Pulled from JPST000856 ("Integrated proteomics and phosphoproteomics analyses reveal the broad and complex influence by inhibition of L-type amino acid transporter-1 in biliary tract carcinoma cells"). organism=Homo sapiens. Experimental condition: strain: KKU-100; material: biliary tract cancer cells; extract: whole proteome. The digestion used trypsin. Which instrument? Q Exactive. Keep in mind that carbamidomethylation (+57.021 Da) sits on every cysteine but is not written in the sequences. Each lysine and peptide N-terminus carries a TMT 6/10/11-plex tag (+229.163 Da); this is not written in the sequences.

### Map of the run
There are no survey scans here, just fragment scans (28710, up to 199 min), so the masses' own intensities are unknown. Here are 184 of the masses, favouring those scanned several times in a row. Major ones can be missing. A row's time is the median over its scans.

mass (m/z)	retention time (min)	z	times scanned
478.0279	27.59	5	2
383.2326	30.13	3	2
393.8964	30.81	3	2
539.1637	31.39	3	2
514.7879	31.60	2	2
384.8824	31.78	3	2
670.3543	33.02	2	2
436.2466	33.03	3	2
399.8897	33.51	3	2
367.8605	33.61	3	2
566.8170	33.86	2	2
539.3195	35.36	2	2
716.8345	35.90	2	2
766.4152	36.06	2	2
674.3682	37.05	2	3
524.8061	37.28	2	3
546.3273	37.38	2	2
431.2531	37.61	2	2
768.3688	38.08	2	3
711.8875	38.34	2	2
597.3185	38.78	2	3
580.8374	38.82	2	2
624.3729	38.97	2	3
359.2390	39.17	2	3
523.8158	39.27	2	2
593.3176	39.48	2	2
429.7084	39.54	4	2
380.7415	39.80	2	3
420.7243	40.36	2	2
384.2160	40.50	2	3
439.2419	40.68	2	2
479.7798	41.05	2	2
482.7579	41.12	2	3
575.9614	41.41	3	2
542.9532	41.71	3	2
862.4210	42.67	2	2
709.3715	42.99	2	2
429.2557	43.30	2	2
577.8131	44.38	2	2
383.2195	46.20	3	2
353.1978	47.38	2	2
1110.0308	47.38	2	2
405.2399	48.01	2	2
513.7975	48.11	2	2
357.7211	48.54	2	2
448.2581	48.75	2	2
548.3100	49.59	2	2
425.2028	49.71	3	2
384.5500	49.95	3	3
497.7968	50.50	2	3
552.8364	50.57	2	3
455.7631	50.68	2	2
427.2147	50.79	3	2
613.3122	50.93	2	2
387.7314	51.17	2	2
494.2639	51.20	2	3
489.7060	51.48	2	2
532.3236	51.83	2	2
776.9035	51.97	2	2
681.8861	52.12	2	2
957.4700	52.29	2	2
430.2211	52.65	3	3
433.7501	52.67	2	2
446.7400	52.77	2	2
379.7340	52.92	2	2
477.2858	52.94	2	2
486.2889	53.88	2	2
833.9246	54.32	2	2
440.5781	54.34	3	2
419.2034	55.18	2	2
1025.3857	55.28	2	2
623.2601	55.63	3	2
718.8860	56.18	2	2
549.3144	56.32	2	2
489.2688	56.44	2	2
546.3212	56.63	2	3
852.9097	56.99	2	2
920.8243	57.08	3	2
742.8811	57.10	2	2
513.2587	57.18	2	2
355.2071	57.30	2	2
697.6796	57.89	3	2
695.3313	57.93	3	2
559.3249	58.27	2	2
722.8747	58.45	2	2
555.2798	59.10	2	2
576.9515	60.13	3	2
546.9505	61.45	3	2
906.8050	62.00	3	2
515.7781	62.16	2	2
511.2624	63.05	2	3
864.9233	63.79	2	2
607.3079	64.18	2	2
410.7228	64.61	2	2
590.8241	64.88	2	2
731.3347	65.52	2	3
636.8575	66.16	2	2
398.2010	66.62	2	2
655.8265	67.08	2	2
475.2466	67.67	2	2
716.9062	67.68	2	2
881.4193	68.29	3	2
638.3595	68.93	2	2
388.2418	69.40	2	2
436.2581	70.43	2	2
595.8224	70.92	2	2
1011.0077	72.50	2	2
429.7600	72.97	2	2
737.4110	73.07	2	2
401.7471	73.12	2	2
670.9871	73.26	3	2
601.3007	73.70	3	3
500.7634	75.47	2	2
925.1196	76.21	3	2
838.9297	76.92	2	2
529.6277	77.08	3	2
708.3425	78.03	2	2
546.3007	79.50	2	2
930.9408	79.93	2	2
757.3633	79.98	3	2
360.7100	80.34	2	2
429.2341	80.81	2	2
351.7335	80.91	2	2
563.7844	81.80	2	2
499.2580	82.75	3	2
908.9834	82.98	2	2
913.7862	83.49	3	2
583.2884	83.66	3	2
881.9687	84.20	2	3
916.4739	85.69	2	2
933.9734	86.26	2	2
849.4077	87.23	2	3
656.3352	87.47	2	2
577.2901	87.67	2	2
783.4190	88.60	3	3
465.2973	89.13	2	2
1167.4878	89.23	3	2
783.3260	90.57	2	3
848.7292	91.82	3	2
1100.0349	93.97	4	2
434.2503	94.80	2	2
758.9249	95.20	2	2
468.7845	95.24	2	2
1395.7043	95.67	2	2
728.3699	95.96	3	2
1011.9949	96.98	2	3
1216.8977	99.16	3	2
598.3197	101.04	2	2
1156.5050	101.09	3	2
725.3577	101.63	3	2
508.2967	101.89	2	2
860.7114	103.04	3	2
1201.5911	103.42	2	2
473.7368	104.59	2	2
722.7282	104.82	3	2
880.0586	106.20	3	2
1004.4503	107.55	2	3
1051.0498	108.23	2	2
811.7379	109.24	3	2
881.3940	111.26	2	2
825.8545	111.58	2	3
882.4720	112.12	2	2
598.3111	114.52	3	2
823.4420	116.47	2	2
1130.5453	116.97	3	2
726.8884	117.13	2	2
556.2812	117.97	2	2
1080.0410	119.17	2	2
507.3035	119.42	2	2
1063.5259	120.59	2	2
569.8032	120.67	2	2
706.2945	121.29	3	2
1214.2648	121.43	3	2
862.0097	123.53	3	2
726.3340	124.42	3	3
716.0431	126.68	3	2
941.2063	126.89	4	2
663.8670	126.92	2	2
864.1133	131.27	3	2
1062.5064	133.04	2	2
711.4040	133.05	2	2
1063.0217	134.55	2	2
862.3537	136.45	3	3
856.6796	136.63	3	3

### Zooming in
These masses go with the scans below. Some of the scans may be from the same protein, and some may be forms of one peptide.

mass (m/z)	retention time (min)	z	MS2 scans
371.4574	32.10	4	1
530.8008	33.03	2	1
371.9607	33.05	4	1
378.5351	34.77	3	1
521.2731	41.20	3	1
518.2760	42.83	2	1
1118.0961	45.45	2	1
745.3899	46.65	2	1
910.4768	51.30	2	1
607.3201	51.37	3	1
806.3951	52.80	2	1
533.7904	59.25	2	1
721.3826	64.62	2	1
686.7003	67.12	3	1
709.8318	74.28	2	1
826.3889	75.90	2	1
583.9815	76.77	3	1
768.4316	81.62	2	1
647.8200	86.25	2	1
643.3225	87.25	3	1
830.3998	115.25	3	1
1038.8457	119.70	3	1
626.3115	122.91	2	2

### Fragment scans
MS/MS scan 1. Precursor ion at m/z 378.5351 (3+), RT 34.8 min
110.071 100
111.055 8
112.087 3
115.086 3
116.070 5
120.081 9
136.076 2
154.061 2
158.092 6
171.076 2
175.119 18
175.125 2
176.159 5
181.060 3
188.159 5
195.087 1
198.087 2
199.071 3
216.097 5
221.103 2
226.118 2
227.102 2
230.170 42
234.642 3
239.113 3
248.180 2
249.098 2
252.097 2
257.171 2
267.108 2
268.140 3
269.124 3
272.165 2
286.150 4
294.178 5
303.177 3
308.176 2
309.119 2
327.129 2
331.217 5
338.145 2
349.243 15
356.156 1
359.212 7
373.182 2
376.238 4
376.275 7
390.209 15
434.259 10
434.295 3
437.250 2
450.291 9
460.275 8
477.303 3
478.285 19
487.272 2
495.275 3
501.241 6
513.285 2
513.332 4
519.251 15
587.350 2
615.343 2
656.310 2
Assigned peaks: immonium H = 110.07, immonium R-NH3 = 112.09, immonium F = 120.08, y(1)-NH3 = 158.09, y(1) = 175.12, internal SQ-H2O = 198.09, internal SQ = 216.10, internal TH-H2O = 221.10, whole tag = 230.17, internal TH = 239.11, internal HE-H2O = 249.10, internal HE = 267.11, y(2)-NH3 = 286.15, y(2) = 303.18, b(3)^2 = 308.18, a(1) = 349.24, y(3)-NH3 = 373.18, y(3) = 390.21, a(2) = 450.29, b(2)-H2O = 460.28, b(2) = 478.29, y(4)-H2O = 501.24, y(4) = 519.25, a(3) = 587.35, b(3) = 615.34, y(5) = 656.31
Peptide: FTHESQR
Posterior probability: 0.98
Source protein: Delta(24)-sterol reductase (DHCR24, Q15392)

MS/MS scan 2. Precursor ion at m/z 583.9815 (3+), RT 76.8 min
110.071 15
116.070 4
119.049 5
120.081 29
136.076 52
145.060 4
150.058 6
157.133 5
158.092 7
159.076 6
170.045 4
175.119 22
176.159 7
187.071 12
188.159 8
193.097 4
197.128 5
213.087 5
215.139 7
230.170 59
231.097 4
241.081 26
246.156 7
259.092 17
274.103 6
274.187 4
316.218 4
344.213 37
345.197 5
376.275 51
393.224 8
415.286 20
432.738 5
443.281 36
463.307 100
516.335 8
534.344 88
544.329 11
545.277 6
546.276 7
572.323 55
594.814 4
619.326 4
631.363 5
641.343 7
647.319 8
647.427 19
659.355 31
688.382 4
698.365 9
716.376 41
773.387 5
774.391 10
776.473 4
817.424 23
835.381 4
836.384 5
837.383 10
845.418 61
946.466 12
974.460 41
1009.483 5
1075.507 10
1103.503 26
Assigned peaks: internal SG = 145.06, internal AS = 159.08, internal GE = 187.07, whole tag = 230.17, internal EE-CO = 231.10, internal EE-H2O = 241.08, internal EE = 259.09, internal ESG = 274.10, a(1) = 316.22, b(1) = 344.21, y(1) = 376.28, a(2) = 415.29, b(2) = 443.28, y(2) = 463.31, y(3)-H2O = 516.34, y(3) = 534.34, a(3) = 544.33, b(3) = 572.32, a(4) = 631.36, b(4)-H2O = 641.34, y(4) = 647.43, b(4) = 659.36, a(5) = 688.38, b(5)-H2O = 698.37, b(5) = 716.38, y(5) = 776.47, a(6) = 817.42, b(6) = 845.42, a(7) = 946.47, b(7) = 974.46, a(8) = 1075.51, b(8) = 1103.50
Peptide: NVESGEEELASK
Posterior probability: 0.99
Source protein: Serine/threonine-protein phosphatase PGAM5, mitochondrial (PGAM5, Q96HS1)

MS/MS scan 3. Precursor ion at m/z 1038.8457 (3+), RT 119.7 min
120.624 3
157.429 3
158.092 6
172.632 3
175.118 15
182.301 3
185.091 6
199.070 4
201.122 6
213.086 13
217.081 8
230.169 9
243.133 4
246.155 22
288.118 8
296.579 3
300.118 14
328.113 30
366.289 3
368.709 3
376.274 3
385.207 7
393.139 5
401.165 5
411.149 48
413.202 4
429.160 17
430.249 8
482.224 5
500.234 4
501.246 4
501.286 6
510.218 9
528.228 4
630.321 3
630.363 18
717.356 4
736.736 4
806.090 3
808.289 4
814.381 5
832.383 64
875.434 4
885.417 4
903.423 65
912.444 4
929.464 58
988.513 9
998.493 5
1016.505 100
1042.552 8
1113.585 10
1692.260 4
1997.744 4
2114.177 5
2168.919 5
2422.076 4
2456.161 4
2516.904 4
Assigned peaks: y(1)-NH3 = 158.09, y(1) = 175.12, internal PS = 185.09, internal ES-H2O = 199.07, internal TV = 201.12, internal PD = 213.09, internal ES = 217.08, whole tag = 230.17, internal IE = 243.13, y(2) = 246.16, internal AES = 288.12, internal PSD = 300.12, internal PDD = 328.11, internal IAAE = 385.21, internal LPSD = 413.20, internal PDDT = 429.16, b(2) = 430.25, b(3) = 501.29, internal PDDTV = 528.23, b(4) = 630.32, y(6) = 630.36, b(5) = 717.36, b(6)-H2O = 814.38, b(6) = 832.38, b(7)-H2O = 885.42, b(7) = 903.42, y(9)-NH3 = 912.44, y(9) = 929.46, a(8) = 988.51, b(8)-H2O = 998.49, b(8) = 1016.51, y(10) = 1042.55, y(11) = 1113.59
Peptide: AEAESDALPDDTVIESEALPSDIAAEAR
Posterior probability: 0.90
Source protein: ATP-dependent RNA helicase DDX24 (DDX24, Q9GZR7)

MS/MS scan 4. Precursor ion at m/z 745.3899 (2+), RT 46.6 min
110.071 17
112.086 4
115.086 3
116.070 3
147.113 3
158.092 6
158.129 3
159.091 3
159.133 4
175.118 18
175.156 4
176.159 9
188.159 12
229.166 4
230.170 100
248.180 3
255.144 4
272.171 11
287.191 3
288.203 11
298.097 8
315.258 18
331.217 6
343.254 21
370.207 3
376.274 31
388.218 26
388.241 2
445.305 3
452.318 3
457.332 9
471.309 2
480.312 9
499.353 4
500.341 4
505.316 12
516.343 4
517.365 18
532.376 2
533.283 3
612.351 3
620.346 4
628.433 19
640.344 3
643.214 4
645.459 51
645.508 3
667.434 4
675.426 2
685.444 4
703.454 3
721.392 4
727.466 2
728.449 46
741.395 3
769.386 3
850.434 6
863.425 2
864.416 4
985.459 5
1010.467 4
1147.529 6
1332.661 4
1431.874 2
Assigned peaks: immonium H = 110.07, whole tag = 230.17, a(1) = 315.26, b(1) = 343.25, y(1) = 376.27, a(2) = 452.32, b(2) = 480.31, y(2) = 505.32, a(3) = 612.35, y(3) = 620.35, b(3) = 640.34, y(4) = 721.39, a(4) = 741.40, b(4) = 769.39, y(5) = 850.43, b(6) = 985.46, y(6) = 1010.47, y(7) = 1147.53
Peptide: IHCETDEK
Posterior probability: 0.99
Source protein: ATP-dependent RNA helicase DDX24 (DDX24, Q9GZR7)

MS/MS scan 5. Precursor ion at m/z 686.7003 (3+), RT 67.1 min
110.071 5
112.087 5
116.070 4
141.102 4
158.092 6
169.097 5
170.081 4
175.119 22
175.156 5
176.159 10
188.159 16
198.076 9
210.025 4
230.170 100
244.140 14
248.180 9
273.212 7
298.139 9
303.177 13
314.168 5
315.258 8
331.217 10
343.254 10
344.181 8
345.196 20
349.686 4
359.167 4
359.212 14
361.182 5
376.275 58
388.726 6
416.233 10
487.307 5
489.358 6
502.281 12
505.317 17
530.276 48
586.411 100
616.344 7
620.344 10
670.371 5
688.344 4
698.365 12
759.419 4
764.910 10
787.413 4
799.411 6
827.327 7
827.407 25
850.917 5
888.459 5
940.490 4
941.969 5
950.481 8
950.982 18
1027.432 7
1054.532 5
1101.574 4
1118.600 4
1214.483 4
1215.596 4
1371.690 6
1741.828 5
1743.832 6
Assigned peaks: immonium R-NH3 = 112.09, whole tag = 230.17, internal PAE = 298.14, internal AEI = 314.17, a(1) = 331.22, b(1) = 359.21, y(1) = 376.28, y(4)^2 = 388.73, b(2) = 416.23, y(2)-H2O = 487.31, a(3) = 502.28, y(2) = 505.32, b(3) = 530.28, y(8)^2 = 616.34, y(3) = 620.34, a(5) = 670.37, b(5) = 698.37, y(4)-NH3 = 759.42, y(11)^2 = 764.91, a(6) = 799.41, b(6) = 827.41, y(5)-NH3 = 888.46, b(7) = 940.49, b(8) = 1054.53, y(7)-NH3 = 1101.57, y(7) = 1118.60
Peptide: EGNPAEINVERDEK
Posterior probability: 0.99
Source protein: Serrate RNA effector molecule homolog (SRRT, Q9BXP5)

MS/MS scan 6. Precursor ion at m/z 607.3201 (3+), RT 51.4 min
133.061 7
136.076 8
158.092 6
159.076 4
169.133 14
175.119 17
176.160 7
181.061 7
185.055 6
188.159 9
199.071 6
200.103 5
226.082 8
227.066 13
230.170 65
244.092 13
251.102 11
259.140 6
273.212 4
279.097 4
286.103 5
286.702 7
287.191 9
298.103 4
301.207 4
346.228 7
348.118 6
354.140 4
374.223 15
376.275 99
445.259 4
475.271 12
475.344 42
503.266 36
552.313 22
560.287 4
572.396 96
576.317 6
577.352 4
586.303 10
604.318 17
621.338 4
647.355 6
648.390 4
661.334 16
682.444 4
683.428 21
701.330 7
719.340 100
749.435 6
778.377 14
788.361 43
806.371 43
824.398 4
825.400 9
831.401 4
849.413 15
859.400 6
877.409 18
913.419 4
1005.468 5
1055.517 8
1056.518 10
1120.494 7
Assigned peaks: internal SA = 159.08, internal AQ = 200.10, whole tag = 230.17, internal QD = 244.09, y(3)^2 = 286.70, b(1) = 287.19, a(2) = 346.23, b(2) = 374.22, y(1) = 376.28, a(3) = 475.27, y(2) = 475.34, b(3) = 503.27, y(3) = 572.40, a(4) = 576.32, b(4)-H2O = 586.30, b(4) = 604.32, y(4)-H2O = 682.44, y(4)-NH3 = 683.43, b(5)-H2O = 701.33, b(5) = 719.34, a(6) = 778.38, b(6)-H2O = 788.36, b(6) = 806.37, a(7) = 849.41, b(7)-H2O = 859.40, b(7) = 877.41, b(8) = 1005.47, b(9) = 1120.49
Peptide: GSETDSAQDQPVK
Posterior probability: 0.99
Source protein: Glycylpeptide N-tetradecanoyltransferase 1 (NMT1, P30419)

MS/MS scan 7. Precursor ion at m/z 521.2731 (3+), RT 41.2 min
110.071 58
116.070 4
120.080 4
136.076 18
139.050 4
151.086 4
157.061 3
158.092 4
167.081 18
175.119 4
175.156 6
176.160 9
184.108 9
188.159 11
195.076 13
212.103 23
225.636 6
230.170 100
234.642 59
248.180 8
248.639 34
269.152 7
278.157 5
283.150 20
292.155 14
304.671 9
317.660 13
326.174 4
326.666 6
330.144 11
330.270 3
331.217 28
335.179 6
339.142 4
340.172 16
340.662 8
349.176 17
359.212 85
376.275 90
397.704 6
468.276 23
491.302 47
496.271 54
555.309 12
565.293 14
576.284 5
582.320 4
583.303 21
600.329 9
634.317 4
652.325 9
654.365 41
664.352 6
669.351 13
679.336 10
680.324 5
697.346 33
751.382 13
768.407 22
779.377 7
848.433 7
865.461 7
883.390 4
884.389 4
Assigned peaks: immonium H = 110.07, immonium Y = 136.08, internal NP-CO = 184.11, internal NP = 212.10, whole tag = 230.17, b(2)^2 = 248.64, b(3)-H2O^2 = 283.15, b(3)^2 = 292.16, a(1) = 331.22, internal HSN = 339.14, b(4)-H2O^2 = 340.17, b(4)-NH3^2 = 340.66, b(4)^2 = 349.18, b(1) = 359.21, y(1) = 376.28, b(5)^2 = 397.70, a(2) = 468.28, y(2) = 491.30, b(2) = 496.27, a(3) = 555.31, b(3)-H2O = 565.29, b(3) = 583.30, y(3) = 654.37, a(4) = 669.35, b(4)-H2O = 679.34, b(4)-NH3 = 680.32, b(4) = 697.35, y(4)-NH3 = 751.38, y(4) = 768.41, y(5)-NH3 = 848.43, y(5) = 865.46
Peptide: EHSNPNYDK
Posterior probability: 0.99
Source protein: Cytoplasmic dynein 1 heavy chain 1 (DYNC1H1, Q14204)

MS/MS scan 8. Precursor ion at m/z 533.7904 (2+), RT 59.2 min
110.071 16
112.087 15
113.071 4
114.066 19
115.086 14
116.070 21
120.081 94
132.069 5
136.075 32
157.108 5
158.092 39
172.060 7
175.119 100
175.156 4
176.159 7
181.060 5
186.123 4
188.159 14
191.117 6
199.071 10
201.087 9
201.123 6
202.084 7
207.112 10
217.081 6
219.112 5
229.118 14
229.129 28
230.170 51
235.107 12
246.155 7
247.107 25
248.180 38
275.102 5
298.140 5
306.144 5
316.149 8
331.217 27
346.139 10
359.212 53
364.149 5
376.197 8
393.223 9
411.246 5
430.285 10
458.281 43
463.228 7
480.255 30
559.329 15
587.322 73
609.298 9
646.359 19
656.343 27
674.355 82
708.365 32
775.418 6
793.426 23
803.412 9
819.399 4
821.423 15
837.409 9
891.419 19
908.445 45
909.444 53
Assigned peaks: immonium R-NH3 = 112.09, immonium F = 120.08, y(1)-H2O = 157.11, y(1)-NH3 = 158.09, y(1) = 175.12, internal FA-CO = 191.12, internal ES-H2O = 199.07, internal VE-CO = 201.12, internal SF-CO = 207.11, internal ES = 217.08, internal FA = 219.11, internal VE = 229.12, y(2)-NH3 = 229.13, whole tag = 230.17, internal SF = 235.11, y(2) = 246.16, internal VES-H2O = 298.14, internal SFA = 306.14, internal VES = 316.15, a(1) = 331.22, internal ESF-H2O = 346.14, b(1) = 359.21, internal ESF = 364.15, y(3)-NH3 = 376.20, y(3) = 393.22, a(2) = 430.29, b(2) = 458.28, y(4)-NH3 = 463.23, y(4) = 480.26, a(3) = 559.33, b(3) = 587.32, y(5) = 609.30, a(4) = 646.36, b(4)-H2O = 656.34, b(4) = 674.36, y(6) = 708.37, a(5) = 793.43, b(5)-H2O = 803.41, b(5) = 821.42
Peptide: EVESFAR
Posterior probability: 0.99
Source protein: Probable glutathione peroxidase 8 (GPX8, Q8TED1)

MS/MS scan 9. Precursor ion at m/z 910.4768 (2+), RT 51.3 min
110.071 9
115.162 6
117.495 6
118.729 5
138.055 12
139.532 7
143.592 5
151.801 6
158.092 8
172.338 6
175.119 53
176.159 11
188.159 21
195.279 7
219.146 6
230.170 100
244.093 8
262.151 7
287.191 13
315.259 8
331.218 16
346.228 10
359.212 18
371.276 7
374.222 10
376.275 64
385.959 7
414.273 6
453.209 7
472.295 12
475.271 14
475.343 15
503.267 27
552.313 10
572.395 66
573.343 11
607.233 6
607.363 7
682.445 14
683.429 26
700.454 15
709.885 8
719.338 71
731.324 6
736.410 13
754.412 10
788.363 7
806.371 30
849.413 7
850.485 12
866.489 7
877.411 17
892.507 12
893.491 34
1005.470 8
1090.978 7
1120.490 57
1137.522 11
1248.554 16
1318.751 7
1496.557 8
The same neutral mass as scan 6, in a different charge state and at about the same time. Recurring here: scan 6's b(5), b(6), b(7), b(8), b(9), y(1), y(2) and y(3).
Assigned peaks: whole tag = 230.17, internal QD = 244.09, b(1) = 287.19, a(2) = 346.23, b(2) = 374.22, y(1) = 376.28, a(3) = 475.27, y(2) = 475.34, b(3) = 503.27, y(3) = 572.40, y(4)-H2O = 682.45, y(4)-NH3 = 683.43, y(4) = 700.45, b(5) = 719.34, b(6)-H2O = 788.36, b(6) = 806.37, a(7) = 849.41, b(7) = 877.41, b(8) = 1005.47, b(9) = 1120.49, b(10) = 1248.55
Peptide: GSETDSAQDQPVK
Posterior probability: 0.99
Source protein: Glycylpeptide N-tetradecanoyltransferase 1 (NMT1, P30419)

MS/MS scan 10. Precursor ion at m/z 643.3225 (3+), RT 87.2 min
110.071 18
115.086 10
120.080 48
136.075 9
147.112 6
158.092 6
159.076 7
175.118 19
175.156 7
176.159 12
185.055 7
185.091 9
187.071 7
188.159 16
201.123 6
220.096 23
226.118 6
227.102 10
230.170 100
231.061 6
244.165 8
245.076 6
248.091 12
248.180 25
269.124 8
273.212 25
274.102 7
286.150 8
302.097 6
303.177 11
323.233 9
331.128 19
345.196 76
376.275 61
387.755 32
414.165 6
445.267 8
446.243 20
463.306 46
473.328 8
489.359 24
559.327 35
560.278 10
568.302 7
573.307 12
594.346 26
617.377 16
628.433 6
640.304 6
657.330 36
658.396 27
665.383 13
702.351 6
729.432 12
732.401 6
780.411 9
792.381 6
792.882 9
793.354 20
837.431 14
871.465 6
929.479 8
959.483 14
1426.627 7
Assigned peaks: immonium F = 120.08, whole tag = 230.17, internal GED = 302.10, y(3)^2 = 323.23, b(1) = 345.20, y(1) = 376.28, y(4)^2 = 387.76, y(5)^2 = 445.27, y(2) = 489.36, y(7)^2 = 568.30, y(3)-NH3 = 628.43, y(11)^2 = 792.38, y(11)^2 iso1 = 792.88, b(5) = 793.35
Peptide: N(deam)FGEDMDDERLK
Posterior probability: 0.99
Source protein: Polyadenylate-binding protein 1 (PABPC1, P11940) (or a close relative)

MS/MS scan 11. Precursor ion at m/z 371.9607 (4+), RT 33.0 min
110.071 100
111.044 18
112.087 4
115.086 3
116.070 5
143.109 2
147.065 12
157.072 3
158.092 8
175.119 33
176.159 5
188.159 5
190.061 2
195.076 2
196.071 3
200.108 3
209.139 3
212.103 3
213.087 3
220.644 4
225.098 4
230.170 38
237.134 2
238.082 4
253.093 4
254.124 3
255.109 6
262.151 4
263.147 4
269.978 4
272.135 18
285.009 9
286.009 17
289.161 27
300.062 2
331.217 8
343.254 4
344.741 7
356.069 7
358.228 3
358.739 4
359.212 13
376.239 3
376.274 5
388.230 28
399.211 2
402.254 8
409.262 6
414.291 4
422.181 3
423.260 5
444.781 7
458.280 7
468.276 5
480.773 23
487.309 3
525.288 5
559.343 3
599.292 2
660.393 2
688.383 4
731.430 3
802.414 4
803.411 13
Assigned peaks: immonium H = 110.07, immonium R-NH3 = 112.09, y(1)-NH3 = 158.09, y(1) = 175.12, internal HV-CO = 209.14, internal DH-CO = 225.10, whole tag = 230.17, internal HV = 237.13, internal DH = 253.09, y(4)^2 = 263.15, y(2)-NH3 = 272.14, y(2) = 289.16, a(1) = 331.22, b(2)^2 = 358.74, b(1) = 359.21, y(3) = 388.23, b(3)^2 = 423.26, b(4)^2 = 480.77, internal KE = 487.31, y(4) = 525.29
Peptide: EKEDHVNR
Posterior probability: 0.99
Source protein: Hyaluronan mediated motility receptor (HMMR, O75330)

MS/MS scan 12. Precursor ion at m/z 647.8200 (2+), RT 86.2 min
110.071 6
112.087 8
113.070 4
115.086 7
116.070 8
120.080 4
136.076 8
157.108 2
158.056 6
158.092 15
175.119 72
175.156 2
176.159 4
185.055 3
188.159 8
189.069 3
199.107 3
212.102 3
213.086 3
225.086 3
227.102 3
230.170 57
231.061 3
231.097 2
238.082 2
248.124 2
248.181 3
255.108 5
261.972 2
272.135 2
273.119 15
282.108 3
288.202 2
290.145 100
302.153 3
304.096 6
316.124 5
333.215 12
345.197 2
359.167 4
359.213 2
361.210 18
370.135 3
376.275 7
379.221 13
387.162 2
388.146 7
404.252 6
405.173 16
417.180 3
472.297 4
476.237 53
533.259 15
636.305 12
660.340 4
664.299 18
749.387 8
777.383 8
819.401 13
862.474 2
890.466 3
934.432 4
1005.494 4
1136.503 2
Assigned peaks: immonium R-NH3 = 112.09, y(1)-H2O = 157.11, y(1)-NH3 = 158.09, y(1) = 175.12, internal GM = 189.07, whole tag = 230.17, internal N(deam)D = 231.06, y(2)-H2O = 272.14, y(2)-NH3 = 273.12, y(2) = 290.15, internal GML = 302.15, internal N(deam)GM = 304.10, a(1) = 333.22, b(1) = 361.21, y(3)-H2O = 387.16, y(3)-NH3 = 388.15, y(3) = 405.17, internal N(deam)GML = 417.18, b(2) = 476.24, b(3) = 533.26, a(4) = 636.31, b(4) = 664.30, a(5) = 749.39, b(5) = 777.38, y(7) = 819.40, a(6) = 862.47, b(6) = 890.47, y(8) = 934.43, b(7) = 1005.49
Peptide: MN(deam)GMLLN(deam)DR
Posterior probability: 0.99
Source protein: Polyadenylate-binding protein 1 (PABPC1, P11940) (or a close relative)

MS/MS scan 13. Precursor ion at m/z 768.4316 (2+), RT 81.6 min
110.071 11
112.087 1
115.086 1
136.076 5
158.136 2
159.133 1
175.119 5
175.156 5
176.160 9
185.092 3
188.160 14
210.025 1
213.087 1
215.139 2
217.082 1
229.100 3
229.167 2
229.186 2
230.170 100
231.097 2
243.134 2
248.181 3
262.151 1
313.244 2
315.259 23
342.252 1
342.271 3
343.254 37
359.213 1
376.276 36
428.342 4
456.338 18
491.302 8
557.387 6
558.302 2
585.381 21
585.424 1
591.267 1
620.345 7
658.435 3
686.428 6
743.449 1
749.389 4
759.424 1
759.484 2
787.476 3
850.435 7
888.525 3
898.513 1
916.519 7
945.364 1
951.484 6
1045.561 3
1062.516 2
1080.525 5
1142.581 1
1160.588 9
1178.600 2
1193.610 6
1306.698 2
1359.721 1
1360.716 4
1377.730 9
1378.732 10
Assigned peaks: internal ET-H2O = 213.09, internal LE-CO = 215.14, whole tag = 230.17, internal ET = 231.10, internal LE = 243.13, a(1) = 315.26, b(1) = 343.25, y(1) = 376.28, a(2) = 428.34, b(2) = 456.34, y(2) = 491.30, a(3) = 557.39, b(3) = 585.38, y(3) = 620.35, a(4) = 658.44, b(4) = 686.43, y(4) = 749.39, prec-H2O^2 = 759.42, a(5) = 759.48, b(5) = 787.48, y(5) = 850.44, a(6) = 888.53, b(6)-H2O = 898.51, b(6) = 916.52, y(6) = 951.48, b(7) = 1045.56, y(7)-H2O = 1062.52, y(7) = 1080.53, b(8)-H2O = 1142.58, b(8) = 1160.59, y(8) = 1193.61
Peptide: LLETTEEDK
Posterior probability: 0.99
Source protein: tRNA methyltransferase 10 homolog C (TRMT10C, Q7L0Y3)

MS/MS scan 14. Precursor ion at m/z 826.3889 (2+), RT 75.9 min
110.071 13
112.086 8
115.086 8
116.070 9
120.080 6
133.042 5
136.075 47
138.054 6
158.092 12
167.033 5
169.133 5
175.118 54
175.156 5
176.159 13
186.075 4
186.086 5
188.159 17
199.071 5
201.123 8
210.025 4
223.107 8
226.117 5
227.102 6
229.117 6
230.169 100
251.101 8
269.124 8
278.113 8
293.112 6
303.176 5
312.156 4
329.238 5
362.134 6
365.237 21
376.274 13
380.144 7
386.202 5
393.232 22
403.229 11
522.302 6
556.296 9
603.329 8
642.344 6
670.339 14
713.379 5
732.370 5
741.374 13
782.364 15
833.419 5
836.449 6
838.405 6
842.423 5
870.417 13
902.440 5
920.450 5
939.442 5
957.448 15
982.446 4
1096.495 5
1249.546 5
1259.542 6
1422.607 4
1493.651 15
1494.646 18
Assigned peaks: immonium R-NH3 = 112.09, immonium Y = 136.08, y(1)-NH3 = 158.09, y(1) = 175.12, internal NA = 186.09, internal EV-CO = 201.12, internal SY-CO = 223.11, internal EV = 229.12, whole tag = 230.17, internal SY = 251.10, internal YN = 278.11, internal YE = 293.11, internal ESY-H2O = 362.13, a(1) = 365.24, internal ESY = 380.14, y(3)-NH3 = 386.20, b(1) = 393.23, y(3) = 403.23, b(2) = 556.30, a(3) = 642.34, b(3) = 670.34, a(4) = 713.38, b(4) = 741.37, y(6) = 782.36, a(5) = 842.42, b(5) = 870.42, b(6)-H2O = 939.44, b(6) = 957.45, y(8) = 982.45, y(9) = 1096.50, b(8) = 1249.55, y(10) = 1259.54
Peptide: YYNAESYEVER
Posterior probability: 0.90
Source protein: ATP-binding cassette sub-family B member 6 (ABCB6, Q9NP58)

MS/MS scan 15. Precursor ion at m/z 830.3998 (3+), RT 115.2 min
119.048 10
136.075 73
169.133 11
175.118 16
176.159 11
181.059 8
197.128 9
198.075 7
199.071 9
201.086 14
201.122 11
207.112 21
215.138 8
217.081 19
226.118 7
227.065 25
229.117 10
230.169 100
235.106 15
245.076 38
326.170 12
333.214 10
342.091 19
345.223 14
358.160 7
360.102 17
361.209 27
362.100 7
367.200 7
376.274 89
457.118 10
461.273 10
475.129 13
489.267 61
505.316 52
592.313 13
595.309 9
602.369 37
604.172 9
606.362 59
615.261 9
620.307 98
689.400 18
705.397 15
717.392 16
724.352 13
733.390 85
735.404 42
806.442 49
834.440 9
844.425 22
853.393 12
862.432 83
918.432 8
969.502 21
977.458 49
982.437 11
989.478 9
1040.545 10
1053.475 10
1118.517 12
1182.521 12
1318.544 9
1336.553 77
Assigned peaks: immonium Y = 136.08, internal AE = 201.09, internal DL-CO = 201.12, internal AY-CO = 207.11, internal ED-CO = 217.08, internal ED-H2O = 227.07, internal DL = 229.12, whole tag = 230.17, internal AY = 235.11, internal ED = 245.08, a(1) = 333.21, internal DED-H2O = 342.09, internal LED = 358.16, internal DED = 360.10, b(1) = 361.21, y(1) = 376.27, a(2) = 461.27, internal DEDD = 475.13, b(2) = 489.27, y(2) = 505.32, a(3) = 592.31, y(3) = 606.36, b(3) = 620.31, a(4) = 705.40, y(4)-H2O = 717.39, b(4) = 733.39, y(4) = 735.40, y(5) = 806.44, a(5) = 834.44, b(5)-H2O = 844.43, b(5) = 862.43, y(6) = 969.50, b(6) = 977.46, y(7) = 1040.55, b(9)-H2O = 1318.54, b(9) = 1336.55
Peptide: MQMLEDEDDLAYAETEK
Posterior probability: 0.99
Source protein: Cytoplasmic dynein 1 heavy chain 1 (DYNC1H1, Q14204)

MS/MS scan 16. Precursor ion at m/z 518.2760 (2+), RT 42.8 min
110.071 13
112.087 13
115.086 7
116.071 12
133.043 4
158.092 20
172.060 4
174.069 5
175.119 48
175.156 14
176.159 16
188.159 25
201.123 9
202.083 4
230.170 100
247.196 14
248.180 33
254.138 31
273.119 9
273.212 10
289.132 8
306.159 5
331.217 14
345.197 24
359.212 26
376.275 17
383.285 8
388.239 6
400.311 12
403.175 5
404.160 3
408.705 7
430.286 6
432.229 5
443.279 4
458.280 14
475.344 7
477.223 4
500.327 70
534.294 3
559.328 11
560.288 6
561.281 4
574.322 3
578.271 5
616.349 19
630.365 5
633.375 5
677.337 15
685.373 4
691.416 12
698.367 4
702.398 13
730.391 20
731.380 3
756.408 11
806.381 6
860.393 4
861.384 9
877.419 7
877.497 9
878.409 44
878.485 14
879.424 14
Assigned peaks: immonium R-NH3 = 112.09, y(1)-NH3 = 158.09, y(1) = 175.12, whole tag = 230.17, internal TGN = 273.12, y(2)-NH3 = 289.13, y(2) = 306.16, a(1) = 331.22, b(1) = 359.21, y(3)-NH3 = 403.18, internal TGNM = 404.16, a(2) = 430.29, b(2) = 458.28, y(4) = 477.22, b(3) = 559.33, y(5) = 578.27, b(4) = 616.35, y(6) = 677.34, a(5) = 702.40, b(5) = 730.39
Peptide: EVTGNMR
Posterior probability: 0.99
Source protein: G2/mitotic-specific cyclin-B1 (CCNB1, P14635)

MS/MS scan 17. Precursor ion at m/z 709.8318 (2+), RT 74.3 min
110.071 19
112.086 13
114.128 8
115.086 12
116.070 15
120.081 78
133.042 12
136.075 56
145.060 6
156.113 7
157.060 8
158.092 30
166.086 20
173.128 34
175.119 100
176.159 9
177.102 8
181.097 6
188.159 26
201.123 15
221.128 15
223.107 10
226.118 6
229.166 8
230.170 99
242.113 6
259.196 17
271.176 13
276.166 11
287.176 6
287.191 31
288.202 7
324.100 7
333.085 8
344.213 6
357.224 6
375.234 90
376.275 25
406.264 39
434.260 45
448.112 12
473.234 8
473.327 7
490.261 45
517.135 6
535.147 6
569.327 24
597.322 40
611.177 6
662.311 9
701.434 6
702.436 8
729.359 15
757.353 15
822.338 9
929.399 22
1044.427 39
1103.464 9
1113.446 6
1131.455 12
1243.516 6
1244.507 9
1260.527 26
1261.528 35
Assigned peaks: immonium R-NH3 = 112.09, immonium F = 120.08, immonium C(cam) = 133.04, immonium Y = 136.08, y(1)-NH3 = 158.09, internal SI-CO = 173.13, y(1) = 175.12, internal SI = 201.12, whole tag = 230.17, a(1) = 259.20, y(2)-NH3 = 271.18, b(1) = 287.19, y(2) = 288.20, internal YC = 324.10, internal CGD = 333.09, y(3)-H2O = 357.22, y(3) = 375.23, a(2) = 406.26, b(2) = 434.26, internal CGDD = 448.11, y(4)-NH3 = 473.23, y(4) = 490.26, a(3) = 569.33, b(3) = 597.32, y(6) = 662.31, a(4) = 729.36, b(4) = 757.35, y(7) = 822.34, b(6) = 929.40, b(7) = 1044.43, a(8) = 1103.46, b(8)-H2O = 1113.45, b(8) = 1131.46
Peptide: GFYCGDDSIR
Posterior probability: 0.99
Source protein: Phospholipid phosphatase 2 (PLPP2, O43688)

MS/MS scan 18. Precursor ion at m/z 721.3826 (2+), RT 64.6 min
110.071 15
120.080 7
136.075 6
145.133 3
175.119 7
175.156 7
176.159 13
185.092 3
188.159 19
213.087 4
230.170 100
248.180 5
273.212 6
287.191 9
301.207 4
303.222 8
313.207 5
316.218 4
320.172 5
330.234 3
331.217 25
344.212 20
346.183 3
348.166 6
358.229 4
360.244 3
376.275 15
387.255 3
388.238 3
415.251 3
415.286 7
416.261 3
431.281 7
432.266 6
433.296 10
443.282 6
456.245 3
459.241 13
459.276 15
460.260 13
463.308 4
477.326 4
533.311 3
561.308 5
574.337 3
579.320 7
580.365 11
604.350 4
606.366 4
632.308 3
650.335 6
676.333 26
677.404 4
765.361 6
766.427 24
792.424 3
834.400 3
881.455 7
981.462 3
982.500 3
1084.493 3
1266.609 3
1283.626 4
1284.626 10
Assigned peaks: immonium F = 120.08, whole tag = 230.17, b(1) = 287.19, a(2) = 360.24, y(1) = 376.28, b(2) = 388.24, y(2) = 477.33, y(3) = 606.37, b(4) = 650.34, y(4) = 677.40, b(5) = 765.36, y(5) = 792.42
Peptide: GTFDN(deam)AETK
Posterior probability: 0.90
Source protein: Cytoplasmic dynein 1 heavy chain 1 (DYNC1H1, Q14204)

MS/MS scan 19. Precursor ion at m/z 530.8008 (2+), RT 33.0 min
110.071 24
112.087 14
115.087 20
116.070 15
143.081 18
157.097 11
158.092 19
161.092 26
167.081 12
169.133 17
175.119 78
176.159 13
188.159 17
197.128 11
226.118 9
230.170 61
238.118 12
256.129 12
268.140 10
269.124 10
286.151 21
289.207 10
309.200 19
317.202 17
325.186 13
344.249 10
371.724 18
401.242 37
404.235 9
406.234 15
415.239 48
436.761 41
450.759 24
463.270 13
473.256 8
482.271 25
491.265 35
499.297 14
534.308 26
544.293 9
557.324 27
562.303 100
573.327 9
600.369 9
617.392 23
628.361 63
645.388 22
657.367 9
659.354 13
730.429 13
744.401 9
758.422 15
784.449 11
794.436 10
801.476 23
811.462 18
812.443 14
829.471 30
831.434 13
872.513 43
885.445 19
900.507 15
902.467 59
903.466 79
Assigned peaks: immonium R-NH3 = 112.09, y(1)-NH3 = 158.09, y(1) = 175.12, whole tag = 230.17, internal SAP-H2O = 238.12, internal SAP = 256.13, y(2)-NH3 = 286.15, a(1) = 289.21, b(1) = 317.20, internal PVQ = 325.19, b(2) = 404.24, a(3) = 463.27, b(3)-H2O = 473.26, y(4)-NH3 = 482.27, b(3) = 491.27, y(4) = 499.30, a(4) = 534.31, b(4)-H2O = 544.29, b(4) = 562.30, y(6) = 657.37, b(5) = 659.35, a(6) = 730.43, y(7) = 744.40, b(6) = 758.42
Peptide: SSSAPVQR
Posterior probability: 0.99
Source protein: Inactive tyrosine-protein kinase transmembrane receptor ROR1 (ROR1, Q01973)

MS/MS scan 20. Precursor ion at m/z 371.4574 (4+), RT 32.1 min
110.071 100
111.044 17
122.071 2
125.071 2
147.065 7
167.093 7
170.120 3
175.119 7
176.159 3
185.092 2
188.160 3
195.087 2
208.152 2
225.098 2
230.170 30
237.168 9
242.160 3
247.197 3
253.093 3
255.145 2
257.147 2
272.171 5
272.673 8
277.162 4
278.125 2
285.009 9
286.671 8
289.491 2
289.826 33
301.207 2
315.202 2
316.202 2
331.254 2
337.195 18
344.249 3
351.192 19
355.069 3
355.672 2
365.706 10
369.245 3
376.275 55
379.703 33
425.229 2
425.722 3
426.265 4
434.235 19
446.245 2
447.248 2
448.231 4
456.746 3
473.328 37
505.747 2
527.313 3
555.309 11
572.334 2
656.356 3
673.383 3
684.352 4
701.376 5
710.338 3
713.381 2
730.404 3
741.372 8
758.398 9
Assigned peaks: immonium H = 110.07, internal GH-CO = 167.09, internal GH = 195.09, internal HD-CO = 225.10, whole tag = 230.17, y(2)^2 = 237.17, internal HD = 253.09, b(3)^2 = 286.67, b(4)^2 = 351.19, y(1) = 376.28, b(5)^2 = 379.70, b(2)-NH3 = 426.27, b(6)^2 = 448.23, y(2) = 473.33, b(7)^2 = 505.75, b(3)-NH3 = 555.31, b(3) = 572.33, a(4) = 673.38, b(4)-NH3 = 684.35, b(4) = 701.38, a(5) = 730.40, b(5)-NH3 = 741.37, b(5) = 758.40
Peptide: RGEEGHDPK
Posterior probability: 0.99
Source protein: Heterogeneous nuclear ribonucleoprotein A3 (HNRNPA3, P51991)

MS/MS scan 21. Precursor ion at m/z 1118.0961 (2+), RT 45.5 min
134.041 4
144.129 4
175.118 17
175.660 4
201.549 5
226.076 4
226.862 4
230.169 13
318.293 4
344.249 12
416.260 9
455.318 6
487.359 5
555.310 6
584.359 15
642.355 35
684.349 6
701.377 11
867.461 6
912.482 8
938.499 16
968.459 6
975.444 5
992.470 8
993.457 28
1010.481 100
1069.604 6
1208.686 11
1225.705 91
Assigned peaks: y(1) = 175.12, whole tag = 230.17, y(3) = 416.26, internal PK = 455.32, b(3)-NH3 = 555.31, internal PKE = 584.36, y(5) = 642.36, b(4)-NH3 = 684.35, b(4) = 701.38, b(7)-H2O = 992.47, b(7)-NH3 = 993.46, b(7) = 1010.48, y(8)-NH3 = 1208.69, y(8) = 1225.71
Peptide: RGEEGHDPKEPEQLR
Posterior probability: 0.90
Source protein: Heterogeneous nuclear ribonucleoprotein A3 (HNRNPA3, P51991)

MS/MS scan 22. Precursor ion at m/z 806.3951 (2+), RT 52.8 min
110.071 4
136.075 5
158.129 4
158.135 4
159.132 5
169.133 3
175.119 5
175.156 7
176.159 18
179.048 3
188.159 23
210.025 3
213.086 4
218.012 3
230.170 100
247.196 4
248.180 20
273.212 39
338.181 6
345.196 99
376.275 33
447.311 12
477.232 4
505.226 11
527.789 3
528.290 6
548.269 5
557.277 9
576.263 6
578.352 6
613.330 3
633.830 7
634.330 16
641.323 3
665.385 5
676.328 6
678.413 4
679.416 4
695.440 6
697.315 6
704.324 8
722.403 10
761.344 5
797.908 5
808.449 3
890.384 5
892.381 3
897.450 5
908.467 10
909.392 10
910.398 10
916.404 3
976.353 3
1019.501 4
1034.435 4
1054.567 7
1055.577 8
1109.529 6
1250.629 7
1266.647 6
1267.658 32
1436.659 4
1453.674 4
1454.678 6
Assigned peaks: whole tag = 230.17, b(1) = 345.20, y(1) = 376.28, y(2) = 447.31, a(2) = 477.23, b(2) = 505.23, a(3) = 548.27, b(3) = 576.26, y(3) = 578.35, y(4) = 665.39, a(4) = 676.33, b(4) = 704.32, y(5) = 722.40, b(5) = 761.34, b(6) = 890.38, y(7) = 908.47, y(8)-NH3 = 1019.50, b(8) = 1034.44
Peptide: N(deam)CAQGEGSMAK
Posterior probability: 0.99
Source protein: (E3-independent) E2 ubiquitin-conjugating enzyme (UBE2O, Q9C0C9)

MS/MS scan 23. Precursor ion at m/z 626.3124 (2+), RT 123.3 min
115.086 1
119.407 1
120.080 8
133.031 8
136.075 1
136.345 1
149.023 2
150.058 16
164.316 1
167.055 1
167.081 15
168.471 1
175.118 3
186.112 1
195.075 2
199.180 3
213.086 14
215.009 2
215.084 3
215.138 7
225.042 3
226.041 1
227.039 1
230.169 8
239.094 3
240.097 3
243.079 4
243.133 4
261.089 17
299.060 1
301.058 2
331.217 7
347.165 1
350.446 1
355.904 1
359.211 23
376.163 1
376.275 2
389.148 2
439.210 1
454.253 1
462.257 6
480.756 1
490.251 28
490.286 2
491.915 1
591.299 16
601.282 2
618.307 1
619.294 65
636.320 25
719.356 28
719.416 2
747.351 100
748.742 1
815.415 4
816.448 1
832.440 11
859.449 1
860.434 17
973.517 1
Assigned peaks: y(1) = 150.06, internal LE-CO = 215.14, whole tag = 230.17, internal LE = 243.13, y(2)-H2O = 261.09, a(1) = 331.22, b(1) = 359.21, internal MEQ = 389.15, a(2) = 462.26, b(2) = 490.25, a(3) = 591.30, b(3)-H2O = 601.28, b(3) = 619.29, a(4) = 719.36, b(4) = 747.35, a(5) = 832.44, b(5) = 860.43, b(6) = 973.52
Peptide: EMEQLLEM
Posterior probability: 0.99
Source protein: Small kinetochore-associated protein (KNSTRN, Q9Y448)

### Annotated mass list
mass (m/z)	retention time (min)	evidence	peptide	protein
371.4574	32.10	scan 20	RGEEGHDPK	HNRNPA3
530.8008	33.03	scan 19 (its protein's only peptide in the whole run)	SSSAPVQR	ROR1 (rests on one peptide)
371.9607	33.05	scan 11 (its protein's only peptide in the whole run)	EKEDHVNR	HMMR (rests on one peptide)
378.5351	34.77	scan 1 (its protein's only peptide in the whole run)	FTHESQR	DHCR24 (rests on one peptide)
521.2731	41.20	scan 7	EHSNPNYDK	DYNC1H1
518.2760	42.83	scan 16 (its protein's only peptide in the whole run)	EVTGNMR	CCNB1 (rests on one peptide)
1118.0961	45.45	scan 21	RGEEGHDPKEPEQLR	HNRNPA3
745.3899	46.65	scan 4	IHCETDEK	DDX24
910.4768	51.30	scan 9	GSETDSAQDQPVK	NMT1
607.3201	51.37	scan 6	GSETDSAQDQPVK	NMT1
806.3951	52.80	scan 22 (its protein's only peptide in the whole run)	N(deam)CAQGEGSMAK	UBE2O (rests on one peptide)
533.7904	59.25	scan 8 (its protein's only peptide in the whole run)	EVESFAR	GPX8 (rests on one peptide)
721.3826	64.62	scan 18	GTFDN(deam)AETK	DYNC1H1
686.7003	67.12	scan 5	EGNPAEINVERDEK	SRRT
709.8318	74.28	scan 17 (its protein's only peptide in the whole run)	GFYCGDDSIR	PLPP2 (rests on one peptide)
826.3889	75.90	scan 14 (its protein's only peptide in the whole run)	YYNAESYEVER	ABCB6 (rests on one peptide)
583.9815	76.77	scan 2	NVESGEEELASK	PGAM5
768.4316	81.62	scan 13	LLETTEEDK	TRMT10C
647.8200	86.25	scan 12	MN(deam)GMLLN(deam)DR	PABPC1 (or a close relative)
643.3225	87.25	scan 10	N(deam)FGEDMDDERLK	PABPC1 (or a close relative)
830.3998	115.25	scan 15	MQMLEDEDDLAYAETEK	DYNC1H1
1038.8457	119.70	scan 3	AEAESDALPDDTVIESEALPSDIAAEAR	DDX24
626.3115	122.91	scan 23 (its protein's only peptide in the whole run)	EMEQLLEM	KNSTRN (rests on one peptide)

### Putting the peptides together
- Scans 3 and 4: 2 peptides of ATP-dependent RNA helicase DDX24 (DDX24, Q9GZR7). These scans cover residues 291-318 and 568-575 of its 859 residues.
- Scans 7, 15 and 18: 3 peptides of Cytoplasmic dynein 1 heavy chain 1 (DYNC1H1, Q14204). These scans cover residues 1091-1099, 1984-1992 and 4346-4362 of its 4646 residues.
- Scans 10 and 12: 2 peptides of Polyadenylate-binding protein 1 (PABPC1, P11940). These scans cover residues 158-166 and 197-208 of its 636 residues. Each could also come from a close relative.
- Scans 20 and 21: 2 peptides of Heterogeneous nuclear ribonucleoprotein A3 (HNRNPA3, P51991). These scans cover residues 21-35 of its 378 residues.